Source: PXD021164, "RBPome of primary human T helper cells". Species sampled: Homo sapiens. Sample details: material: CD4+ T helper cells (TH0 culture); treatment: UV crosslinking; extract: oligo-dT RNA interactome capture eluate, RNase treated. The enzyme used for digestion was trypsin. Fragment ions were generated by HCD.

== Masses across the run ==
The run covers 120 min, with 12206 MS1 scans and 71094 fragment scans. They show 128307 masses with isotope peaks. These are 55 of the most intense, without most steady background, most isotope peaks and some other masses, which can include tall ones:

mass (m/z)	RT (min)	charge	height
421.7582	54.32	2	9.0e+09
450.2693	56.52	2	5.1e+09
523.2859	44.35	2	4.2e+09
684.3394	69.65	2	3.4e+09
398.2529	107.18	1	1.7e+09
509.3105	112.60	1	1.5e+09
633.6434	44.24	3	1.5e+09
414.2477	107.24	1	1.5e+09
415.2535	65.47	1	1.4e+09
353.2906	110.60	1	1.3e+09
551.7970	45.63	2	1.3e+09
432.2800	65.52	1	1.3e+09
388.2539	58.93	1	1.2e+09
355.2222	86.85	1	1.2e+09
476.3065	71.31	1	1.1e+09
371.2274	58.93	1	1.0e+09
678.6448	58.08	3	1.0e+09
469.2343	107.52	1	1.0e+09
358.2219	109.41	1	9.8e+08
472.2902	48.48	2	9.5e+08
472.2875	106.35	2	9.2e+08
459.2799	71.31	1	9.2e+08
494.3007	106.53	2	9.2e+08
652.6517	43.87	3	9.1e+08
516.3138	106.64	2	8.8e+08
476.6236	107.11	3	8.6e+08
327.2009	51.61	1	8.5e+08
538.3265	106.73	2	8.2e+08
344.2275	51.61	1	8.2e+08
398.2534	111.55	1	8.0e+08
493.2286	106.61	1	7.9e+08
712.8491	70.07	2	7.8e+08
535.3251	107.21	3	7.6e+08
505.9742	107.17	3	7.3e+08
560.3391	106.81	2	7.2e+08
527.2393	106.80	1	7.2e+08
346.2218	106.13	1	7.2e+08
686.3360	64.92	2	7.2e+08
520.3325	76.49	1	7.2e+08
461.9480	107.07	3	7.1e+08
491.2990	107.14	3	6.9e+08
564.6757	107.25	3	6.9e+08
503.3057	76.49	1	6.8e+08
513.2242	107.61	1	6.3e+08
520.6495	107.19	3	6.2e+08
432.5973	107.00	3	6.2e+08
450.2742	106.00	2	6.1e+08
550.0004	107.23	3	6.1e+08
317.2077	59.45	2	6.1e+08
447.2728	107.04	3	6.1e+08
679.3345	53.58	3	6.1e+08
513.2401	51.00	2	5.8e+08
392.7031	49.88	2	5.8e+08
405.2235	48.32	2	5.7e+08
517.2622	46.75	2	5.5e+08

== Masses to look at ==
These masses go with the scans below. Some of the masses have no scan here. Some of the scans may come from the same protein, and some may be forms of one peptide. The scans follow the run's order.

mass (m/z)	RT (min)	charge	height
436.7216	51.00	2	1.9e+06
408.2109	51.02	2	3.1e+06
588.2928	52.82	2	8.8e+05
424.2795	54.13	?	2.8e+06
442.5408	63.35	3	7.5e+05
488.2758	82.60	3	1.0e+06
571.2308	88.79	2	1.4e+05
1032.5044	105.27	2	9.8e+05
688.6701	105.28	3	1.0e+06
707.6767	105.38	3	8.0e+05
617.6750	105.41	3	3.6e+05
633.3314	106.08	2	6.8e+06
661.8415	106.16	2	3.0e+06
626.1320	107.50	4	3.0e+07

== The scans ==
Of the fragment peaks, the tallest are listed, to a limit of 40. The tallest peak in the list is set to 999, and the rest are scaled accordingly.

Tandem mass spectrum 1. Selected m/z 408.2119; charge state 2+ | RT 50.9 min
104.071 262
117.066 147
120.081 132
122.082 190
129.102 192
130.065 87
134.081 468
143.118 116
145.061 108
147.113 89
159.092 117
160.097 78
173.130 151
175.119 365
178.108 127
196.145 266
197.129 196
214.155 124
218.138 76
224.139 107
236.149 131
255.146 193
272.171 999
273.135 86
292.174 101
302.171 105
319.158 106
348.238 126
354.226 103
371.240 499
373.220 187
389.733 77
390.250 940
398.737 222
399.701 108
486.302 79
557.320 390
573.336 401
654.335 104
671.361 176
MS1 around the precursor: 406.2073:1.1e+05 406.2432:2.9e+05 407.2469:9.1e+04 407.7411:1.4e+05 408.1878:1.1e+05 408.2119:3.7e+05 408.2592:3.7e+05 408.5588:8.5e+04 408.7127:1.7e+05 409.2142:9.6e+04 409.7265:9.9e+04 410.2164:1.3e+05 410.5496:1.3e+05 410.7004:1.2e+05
Hits:
1. GSNWVPR - 98%
Protein: Eukaryotic translation initiation factor 4 gamma 1 (EIF4G1, Q04637)
Peaks accounted for:
104.071 262 n/a
117.066 147 a2
120.081 132 n/a
122.082 190 n/a
129.102 192 n/a
130.065 87 n/a
134.081 468 n/a
143.118 116 n/a
145.061 108 b2
147.113 89 n/a
159.092 117 Imm-W
160.097 78 n/a
173.130 151 n/a
175.119 365 y1
178.108 127 n/a
196.145 266 n/a
197.129 196 n/a
214.155 124 n/a
218.138 76 n/a
224.139 107 n/a
236.149 131 n/a
255.146 193 y2-NH3
272.171 999 y2
273.135 86 n/a
292.174 101 n/a
302.171 105 n/a
319.158 106 n/a
348.238 126 n/a
354.226 103 n/a
371.240 499 y3
373.220 187 n/a
389.733 77 n/a
390.250 940 n/a
398.737 222 n/a
399.701 108 prec-NH3 2+
486.302 79 n/a
557.320 390 y4
573.336 401 n/a
654.335 104 y5-NH3
671.361 176 y5

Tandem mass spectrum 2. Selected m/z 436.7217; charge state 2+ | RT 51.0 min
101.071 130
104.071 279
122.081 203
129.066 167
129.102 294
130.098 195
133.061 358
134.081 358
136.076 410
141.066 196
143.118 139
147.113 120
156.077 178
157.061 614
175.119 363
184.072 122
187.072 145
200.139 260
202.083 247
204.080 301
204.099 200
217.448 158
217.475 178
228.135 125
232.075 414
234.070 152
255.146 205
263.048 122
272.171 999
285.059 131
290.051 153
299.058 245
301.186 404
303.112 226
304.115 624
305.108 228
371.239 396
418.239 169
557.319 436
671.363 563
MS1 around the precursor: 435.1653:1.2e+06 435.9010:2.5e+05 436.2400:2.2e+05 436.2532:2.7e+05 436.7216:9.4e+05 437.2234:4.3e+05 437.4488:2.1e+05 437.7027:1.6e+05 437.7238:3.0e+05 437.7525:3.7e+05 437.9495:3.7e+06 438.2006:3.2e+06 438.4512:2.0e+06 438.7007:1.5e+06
Compared with scan 1, the neutral mass is about 57.02 Da heavier. Shared peaks include that scan's y1, y2, y3, y4 and y5. Shifted by that mass: scan 1's b2 to 202.083.
Hits:
1. [+57.0215]-GSNWVPR - 70%
2. other - 30%
Protein: Eukaryotic translation initiation factor 4 gamma 1 (EIF4G1, Q04637), if the peptide is right
Peaks accounted for:
101.071 130 n/a
104.071 279 n/a
122.081 203 n/a
129.066 167 n/a
129.102 294 n/a
130.098 195 n/a
133.061 358 n/a
134.081 358 n/a
136.076 410 n/a
141.066 196 n/a
143.118 139 n/a
147.113 120 n/a
156.077 178 n/a
157.061 614 n/a
175.119 363 y1
184.072 122 b2-H2O
187.072 145 n/a
200.139 260 n/a
202.083 247 b2
204.080 301 n/a
204.099 200 n/a
217.448 158 n/a
217.475 178 n/a
228.135 125 n/a
232.075 414 n/a
234.070 152 n/a
255.146 205 y2-NH3
263.048 122 n/a
272.171 999 y2
285.059 131 n/a
290.051 153 n/a
299.058 245 n/a
301.186 404 n/a
303.112 226 n/a
304.115 624 n/a
305.108 228 n/a
371.239 396 y3
418.239 169 n/a
557.319 436 y4
671.363 563 y5

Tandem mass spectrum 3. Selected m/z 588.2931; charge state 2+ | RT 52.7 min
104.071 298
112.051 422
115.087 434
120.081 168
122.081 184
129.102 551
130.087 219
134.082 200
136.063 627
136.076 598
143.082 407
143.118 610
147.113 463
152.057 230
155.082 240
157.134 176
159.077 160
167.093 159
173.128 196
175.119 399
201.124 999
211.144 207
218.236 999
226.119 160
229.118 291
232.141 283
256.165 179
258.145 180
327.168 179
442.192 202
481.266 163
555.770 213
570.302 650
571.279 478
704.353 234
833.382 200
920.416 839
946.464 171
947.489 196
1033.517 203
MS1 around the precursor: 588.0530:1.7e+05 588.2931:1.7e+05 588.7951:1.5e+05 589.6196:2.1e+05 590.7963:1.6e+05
Hits:
1. AALSEE[+57.0215]ELEK - 35%
2. AALSEEE[+57.0215]LEK - 35%
3. other - 30%
Same sequence; the site is what is uncertain.
Protein: Eukaryotic translation initiation factor 4 gamma 1 (EIF4G1, Q04637), if the peptide is right
Fragments explained for the first candidate:
104.071 298 n/a
112.051 422 n/a
115.087 434 a2
120.081 168 n/a
122.081 184 n/a
129.102 551 y1-H2O
130.087 219 y1-NH3
134.082 200 n/a
136.063 627 n/a
136.076 598 n/a
143.082 407 b2
143.118 610 n/a
147.113 463 y1
152.057 230 n/a
155.082 240 n/a
157.134 176 n/a
159.077 160 n/a
167.093 159 n/a
173.128 196 n/a
175.119 399 n/a
201.124 999 n/a
211.144 207 n/a
218.236 999 n/a
226.119 160 n/a
229.118 291 n/a
232.141 283 n/a
256.165 179 b3
258.145 180 y2-H2O
327.168 179 n/a
442.192 202 n/a
481.266 163 n/a
555.770 213 n/a
570.302 650 n/a
571.279 478 n/a
704.353 234 y5
833.382 200 y6
920.416 839 y7
946.464 171 n/a
947.489 196 n/a
1033.517 203 y8

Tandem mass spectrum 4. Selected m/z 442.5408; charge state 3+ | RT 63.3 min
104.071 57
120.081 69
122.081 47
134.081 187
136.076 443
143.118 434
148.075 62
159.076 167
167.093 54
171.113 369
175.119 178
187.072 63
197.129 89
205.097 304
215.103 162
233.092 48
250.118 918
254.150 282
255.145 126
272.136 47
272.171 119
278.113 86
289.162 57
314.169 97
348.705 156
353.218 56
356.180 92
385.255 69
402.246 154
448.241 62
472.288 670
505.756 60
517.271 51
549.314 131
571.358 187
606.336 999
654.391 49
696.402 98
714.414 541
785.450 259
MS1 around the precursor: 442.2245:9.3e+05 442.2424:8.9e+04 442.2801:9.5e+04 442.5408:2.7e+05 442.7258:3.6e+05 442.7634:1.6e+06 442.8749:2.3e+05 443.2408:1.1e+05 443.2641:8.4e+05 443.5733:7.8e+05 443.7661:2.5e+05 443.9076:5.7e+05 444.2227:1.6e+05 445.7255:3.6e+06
Hits:
1. DAEDALH[+57.0215]NLDR - 40%
2. other - 60%
Protein: Serine/arginine-rich splicing factor 10 (SRSF10, O75494), if the peptide is right
Peaks accounted for:
104.071 57 n/a
120.081 69 n/a
122.081 47 n/a
134.081 187 n/a
136.076 443 n/a
143.118 434 n/a
148.075 62 n/a
159.076 167 a2
167.093 54 n/a
171.113 369 n/a
175.119 178 y1
187.072 63 b2
197.129 89 n/a
205.097 304 n/a
215.103 162 n/a
233.092 48 n/a
250.118 918 n/a
254.150 282 n/a
255.145 126 n/a
272.136 47 y2-H2O
272.171 119 n/a
278.113 86 n/a
289.162 57 n/a
314.169 97 n/a
348.705 156 n/a
353.218 56 n/a
356.180 92 y5 2+
385.255 69 n/a
402.246 154 n/a
448.241 62 y7 2+
472.288 670 n/a
505.756 60 y8 2+
517.271 51 y4
549.314 131 n/a
571.358 187 n/a
606.336 999 n/a
654.391 49 n/a
696.402 98 n/a
714.414 541 n/a
785.450 259 n/a

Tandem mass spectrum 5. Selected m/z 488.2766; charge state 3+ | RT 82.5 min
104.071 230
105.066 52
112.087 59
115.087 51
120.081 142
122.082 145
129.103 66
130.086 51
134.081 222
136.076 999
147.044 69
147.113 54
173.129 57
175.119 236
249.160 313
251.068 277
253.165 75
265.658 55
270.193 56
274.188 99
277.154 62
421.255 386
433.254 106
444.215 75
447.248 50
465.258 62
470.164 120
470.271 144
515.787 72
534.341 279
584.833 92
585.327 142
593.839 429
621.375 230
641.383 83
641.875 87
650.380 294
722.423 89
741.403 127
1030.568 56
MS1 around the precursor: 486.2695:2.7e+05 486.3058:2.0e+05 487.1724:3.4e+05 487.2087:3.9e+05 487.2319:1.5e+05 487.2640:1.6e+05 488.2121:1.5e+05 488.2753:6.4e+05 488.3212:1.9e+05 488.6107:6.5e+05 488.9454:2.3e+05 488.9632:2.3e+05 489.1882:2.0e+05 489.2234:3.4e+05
Hits:
1. YLRPPNTSLFVR - 99%
Protein: Serine/arginine-rich splicing factor 10 (SRSF10, O75494)
Peaks accounted for:
104.071 230 n/a
105.066 52 n/a
112.087 59 Imm-R-NH3
115.087 51 n/a
120.081 142 Imm-F
122.082 145 n/a
129.103 66 n/a
130.086 51 n/a
134.081 222 n/a
136.076 999 Imm-Y
147.044 69 n/a
147.113 54 n/a
173.129 57 n/a
175.119 236 y1
249.160 313 a2
251.068 277 n/a
253.165 75 n/a
265.658 55 b4 2+
270.193 56 int(LR)
274.188 99 y2
277.154 62 b2
421.255 386 y3
433.254 106 b3
444.215 75 n/a
447.248 50 n/a
465.258 62 int(RPPN)
470.164 120 n/a
470.271 144 n/a
515.787 72 y9 2+
534.341 279 y4
584.833 92 y10-H2O 2+
585.327 142 y10-NH3 2+
593.839 429 y10 2+
621.375 230 y5
641.383 83 n/a
641.875 87 n/a
650.380 294 y11 2+
722.423 89 y6
741.403 127 b6
1030.568 56 y9

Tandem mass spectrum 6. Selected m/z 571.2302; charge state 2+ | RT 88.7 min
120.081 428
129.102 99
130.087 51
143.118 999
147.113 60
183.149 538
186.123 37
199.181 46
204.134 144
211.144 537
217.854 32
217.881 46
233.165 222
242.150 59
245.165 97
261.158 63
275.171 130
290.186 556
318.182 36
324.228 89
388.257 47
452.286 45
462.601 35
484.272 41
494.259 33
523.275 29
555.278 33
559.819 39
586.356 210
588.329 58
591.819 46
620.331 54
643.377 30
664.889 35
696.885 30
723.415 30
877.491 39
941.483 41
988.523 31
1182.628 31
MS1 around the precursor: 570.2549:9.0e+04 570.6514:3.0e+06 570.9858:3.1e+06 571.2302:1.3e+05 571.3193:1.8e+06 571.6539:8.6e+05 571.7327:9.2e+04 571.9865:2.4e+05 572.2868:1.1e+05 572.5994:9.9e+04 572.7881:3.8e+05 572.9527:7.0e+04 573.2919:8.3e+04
Hits: unidentified

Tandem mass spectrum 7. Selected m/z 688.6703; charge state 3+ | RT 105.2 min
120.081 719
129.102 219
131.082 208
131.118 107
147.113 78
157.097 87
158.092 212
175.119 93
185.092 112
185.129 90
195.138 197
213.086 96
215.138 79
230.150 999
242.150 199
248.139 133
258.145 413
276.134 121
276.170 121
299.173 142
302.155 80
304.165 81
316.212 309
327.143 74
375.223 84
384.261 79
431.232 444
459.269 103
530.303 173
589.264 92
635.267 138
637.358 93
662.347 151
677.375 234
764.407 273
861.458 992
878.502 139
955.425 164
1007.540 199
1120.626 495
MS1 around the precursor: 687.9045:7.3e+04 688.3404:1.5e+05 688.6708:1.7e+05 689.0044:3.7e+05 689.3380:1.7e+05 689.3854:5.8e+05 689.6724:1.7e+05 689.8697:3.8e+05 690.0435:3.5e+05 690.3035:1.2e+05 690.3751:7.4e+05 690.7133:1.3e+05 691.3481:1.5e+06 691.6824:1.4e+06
Hits:
1. LQGINC[+57.0215]GPDFTPSFANLGR - 99%
Protein: Eukaryotic translation initiation factor 4 gamma 1 (EIF4G1, Q04637)
Peaks accounted for:
120.081 719 Imm-F
129.102 219 n/a
131.082 208 n/a
131.118 107 n/a
147.113 78 n/a
157.097 87 int(PS-CO)
158.092 212 y1-NH3
175.119 93 y1
185.092 112 int(PS)
185.129 90 n/a
195.138 197 n/a
213.086 96 int(PD)
215.138 79 n/a
230.150 999 n/a
242.150 199 b2
248.139 133 n/a
258.145 413 n/a
276.134 121 n/a
276.170 121 n/a
299.173 142 b3
302.155 80 n/a
304.165 81 n/a
316.212 309 n/a
327.143 74 n/a
375.223 84 n/a
384.261 79 n/a
431.232 444 y8 2+
459.269 103 y4
530.303 173 y5
589.264 92 n/a
635.267 138 n/a
637.358 93 n/a
662.347 151 n/a
677.375 234 y6
764.407 273 y7
861.458 992 y8
878.502 139 n/a
955.425 164 b9
1007.540 199 n/a
1120.626 495 n/a

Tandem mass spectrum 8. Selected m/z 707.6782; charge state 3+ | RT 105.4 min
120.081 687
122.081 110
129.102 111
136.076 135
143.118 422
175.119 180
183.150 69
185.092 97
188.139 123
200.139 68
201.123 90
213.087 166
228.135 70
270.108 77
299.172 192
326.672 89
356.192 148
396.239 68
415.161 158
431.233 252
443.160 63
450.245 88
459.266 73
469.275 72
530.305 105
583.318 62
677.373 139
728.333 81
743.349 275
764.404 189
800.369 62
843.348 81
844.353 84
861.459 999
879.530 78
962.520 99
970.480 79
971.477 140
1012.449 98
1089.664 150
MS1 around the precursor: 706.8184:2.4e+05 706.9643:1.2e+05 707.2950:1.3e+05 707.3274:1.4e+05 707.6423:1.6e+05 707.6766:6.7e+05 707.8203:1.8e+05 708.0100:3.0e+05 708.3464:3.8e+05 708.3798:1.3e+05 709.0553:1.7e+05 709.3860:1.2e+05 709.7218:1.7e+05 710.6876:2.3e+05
Against scan 7, this peptide measures about 57.02 Da heavier. Shared peaks include scan 7's y1, y4, y5, y6, y7, y8 and y8 2+. Shifted by that mass: that scan's b2 to 299.172, b3 to 356.192, b9 to 1012.449.
Hits:
1. [+57.0215]-LQGINC[+57.0215]GPDFTPSFANLGR - 75%
2. other - 25%
Protein: Eukaryotic translation initiation factor 4 gamma 1 (EIF4G1, Q04637), if the peptide is right
Peaks accounted for:
120.081 687 Imm-F
122.081 110 n/a
129.102 111 n/a
136.076 135 n/a
143.118 422 a1
175.119 180 y1
183.150 69 n/a
185.092 97 int(PS)
188.139 123 n/a
200.139 68 int(IN-CO)
201.123 90 n/a
213.087 166 int(PD)
228.135 70 int(IN)
270.108 77 int(GPD)
299.172 192 b2
326.672 89 n/a
356.192 148 b3
396.239 68 n/a
415.161 158 n/a
431.233 252 y8 2+
443.160 63 n/a
450.245 88 n/a
459.266 73 y4
469.275 72 b4
530.305 105 y5
583.318 62 b5
677.373 139 y6
728.333 81 n/a
743.349 275 b6
764.404 189 y7
800.369 62 b7
843.348 81 n/a
844.353 84 n/a
861.459 999 y8
879.530 78 n/a
962.520 99 n/a
970.480 79 n/a
971.477 140 n/a
1012.449 98 b9
1089.664 150 n/a

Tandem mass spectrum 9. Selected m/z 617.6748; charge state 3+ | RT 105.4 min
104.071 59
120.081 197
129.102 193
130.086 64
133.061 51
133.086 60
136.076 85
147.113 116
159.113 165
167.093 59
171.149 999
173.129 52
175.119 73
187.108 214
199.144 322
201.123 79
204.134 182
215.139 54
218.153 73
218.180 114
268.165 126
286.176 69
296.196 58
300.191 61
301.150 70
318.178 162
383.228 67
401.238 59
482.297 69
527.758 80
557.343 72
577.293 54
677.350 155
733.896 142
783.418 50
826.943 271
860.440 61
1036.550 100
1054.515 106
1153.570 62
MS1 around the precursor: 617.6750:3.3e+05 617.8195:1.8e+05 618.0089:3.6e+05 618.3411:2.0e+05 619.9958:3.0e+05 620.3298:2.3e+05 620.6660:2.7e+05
Hits:
1. VVSVLTVVH[+57.0215]QDWLNGK - 85%
2. other - 15%
Protein: Immunoglobulin heavy constant gamma 2 (IGHG2, P01859)
Peaks accounted for:
104.071 59 n/a
120.081 197 n/a
129.102 193 y1-H2O
130.086 64 y1-NH3
133.061 51 n/a
133.086 60 n/a
136.076 85 n/a
147.113 116 y1
159.113 165 n/a
167.093 59 n/a
171.149 999 a2
173.129 52 int(TV-CO)
175.119 73 n/a
187.108 214 y2-NH3
199.144 322 b2
201.123 79 int(TV)
204.134 182 y2
215.139 54 int(LT)
218.153 73 n/a
218.180 114 n/a
268.165 126 b3-H2O
286.176 69 b3
296.196 58 n/a
300.191 61 int(SVL)
301.150 70 y3-NH3
318.178 162 y3
383.228 67 n/a
401.238 59 int(SVLT)
482.297 69 n/a
527.758 80 y8 2+
557.343 72 n/a
577.293 54 y9 2+
677.350 155 y11 2+
733.896 142 y12 2+
783.418 50 y13 2+
826.943 271 y14 2+
860.440 61 y7
1036.550 100 n/a
1054.515 106 y8
1153.570 62 y9

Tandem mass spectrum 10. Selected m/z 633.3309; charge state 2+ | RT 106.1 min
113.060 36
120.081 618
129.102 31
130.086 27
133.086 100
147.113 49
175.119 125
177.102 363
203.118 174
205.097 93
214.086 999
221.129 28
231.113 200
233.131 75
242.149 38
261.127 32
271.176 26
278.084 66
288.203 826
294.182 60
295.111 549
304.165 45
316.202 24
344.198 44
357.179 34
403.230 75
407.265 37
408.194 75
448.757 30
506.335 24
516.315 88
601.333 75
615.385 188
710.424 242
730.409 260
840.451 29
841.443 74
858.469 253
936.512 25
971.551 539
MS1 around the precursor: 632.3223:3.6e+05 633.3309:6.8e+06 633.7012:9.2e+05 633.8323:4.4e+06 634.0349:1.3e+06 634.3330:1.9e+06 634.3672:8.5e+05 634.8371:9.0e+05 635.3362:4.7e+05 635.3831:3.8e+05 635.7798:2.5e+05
Hits:
1. FM[+15.9949]LQDVIDLR - 50%
2. FM[+15.9949]LQDVLDLR - 50%
I/L variants: identical fragment masses.
Protein: Eukaryotic translation initiation factor 4 gamma 1 (EIF4G1, Q04637) (or a close relative)
Fragments explained for the first candidate:
113.060 36 n/a
120.081 618 Imm-F
129.102 31 n/a
130.086 27 n/a
133.086 100 n/a
147.113 49 n/a
175.119 125 y1
177.102 363 n/a
203.118 174 n/a
205.097 93 n/a
214.086 999 n/a
221.129 28 n/a
231.113 200 b2-CH4SO
233.131 75 int(M[+15.9949]L-CO)
242.149 38 int(LQ)
261.127 32 int(M[+15.9949]L)
271.176 26 y2-NH3
278.084 66 n/a
288.203 826 y2
294.182 60 n/a
295.111 549 b2
304.165 45 n/a
316.202 24 n/a
344.198 44 b3-CH4SO
357.179 34 int(LQD)
403.230 75 y3
407.265 37 n/a
408.194 75 b3
448.757 30 n/a
506.335 24 n/a
516.315 88 y4
601.333 75 prec-CH4SO 2+
615.385 188 y5
710.424 242 n/a
730.409 260 y6
840.451 29 y7-H2O
841.443 74 y7-NH3
858.469 253 y7
936.512 25 n/a
971.551 539 y8

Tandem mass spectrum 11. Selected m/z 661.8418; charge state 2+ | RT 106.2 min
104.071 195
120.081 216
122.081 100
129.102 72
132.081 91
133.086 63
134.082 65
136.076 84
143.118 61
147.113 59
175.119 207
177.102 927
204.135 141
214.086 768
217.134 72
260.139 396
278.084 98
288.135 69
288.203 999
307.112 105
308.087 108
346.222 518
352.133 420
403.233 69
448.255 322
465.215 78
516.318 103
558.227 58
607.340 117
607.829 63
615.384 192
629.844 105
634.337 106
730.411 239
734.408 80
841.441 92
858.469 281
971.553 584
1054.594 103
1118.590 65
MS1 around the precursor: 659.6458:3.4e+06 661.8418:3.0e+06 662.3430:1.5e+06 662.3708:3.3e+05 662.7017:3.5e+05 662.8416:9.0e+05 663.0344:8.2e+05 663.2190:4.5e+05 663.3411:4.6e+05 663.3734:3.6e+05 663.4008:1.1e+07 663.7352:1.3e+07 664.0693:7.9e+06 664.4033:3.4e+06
Hits:
1. [+57.0215]-FM[+15.9949]LQDVLDLR - 85%
2. other - 15%
Protein: Eukaryotic translation initiation factor 4 gamma 1 (EIF4G1, Q04637) (or a close relative)
Peaks accounted for:
104.071 195 n/a
120.081 216 Imm-F
122.081 100 n/a
129.102 72 n/a
132.081 91 n/a
133.086 63 n/a
134.082 65 n/a
136.076 84 n/a
143.118 61 n/a
147.113 59 n/a
175.119 207 y1
177.102 927 a1
204.135 141 n/a
214.086 768 n/a
217.134 72 n/a
260.139 396 n/a
278.084 98 n/a
288.135 69 b2-CH4SO
288.203 999 y2
307.112 105 n/a
308.087 108 n/a
346.222 518 n/a
352.133 420 b2
403.233 69 y3
448.255 322 n/a
465.215 78 b3
516.318 103 y4
558.227 58 n/a
607.340 117 n/a
607.829 63 n/a
615.384 192 y5
629.844 105 prec-CH4SO 2+
634.337 106 n/a
730.411 239 y6
734.408 80 n/a
841.441 92 y7-NH3
858.469 281 y7
971.553 584 y8
1054.594 103 y9-CH4SO
1118.590 65 y9

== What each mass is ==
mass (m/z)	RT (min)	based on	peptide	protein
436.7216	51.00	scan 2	[+57.0215]-GSNWVPR (uncertain)	EIF4G1, if the peptide is right
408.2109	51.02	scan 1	GSNWVPR	EIF4G1
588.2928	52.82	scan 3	AALSEE[+57.0215]ELEK (only a guess)	EIF4G1, if the peptide is right
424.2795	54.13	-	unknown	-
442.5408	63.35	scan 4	DAEDALH[+57.0215]NLDR (only a guess)	SRSF10, if the peptide is right
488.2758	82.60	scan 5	YLRPPNTSLFVR	SRSF10
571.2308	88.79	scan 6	unknown	-
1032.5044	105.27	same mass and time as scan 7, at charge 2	LQGINC[+57.0215]GPDFTPSFANLGR	EIF4G1
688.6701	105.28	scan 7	LQGINC[+57.0215]GPDFTPSFANLGR	EIF4G1
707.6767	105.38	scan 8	[+57.0215]-LQGINC[+57.0215]GPDFTPSFANLGR (uncertain)	EIF4G1, if the peptide is right
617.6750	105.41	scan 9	VVSVLTVVH[+57.0215]QDWLNGK	IGHG2
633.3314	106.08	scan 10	FM[+15.9949]LQDVIDLR (I or L uncertain)	EIF4G1 (or a close relative)
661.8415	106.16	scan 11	[+57.0215]-FM[+15.9949]LQDVLDLR	EIF4G1 (or a close relative)
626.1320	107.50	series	probably a PEG-type polymer or detergent, one of a series 44.026 Da apart in neutral mass	-

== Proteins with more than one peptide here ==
- Scans 1, 7, 10 and 11: 4 peptides of Eukaryotic translation initiation factor 4 gamma 1 (EIF4G1, Q04637). These scans cover residues 657-675 and 977-993 of its 1599 residues. 2 of the peptides could also come from a close relative. Scans 2, 3 and 8 may belong here too.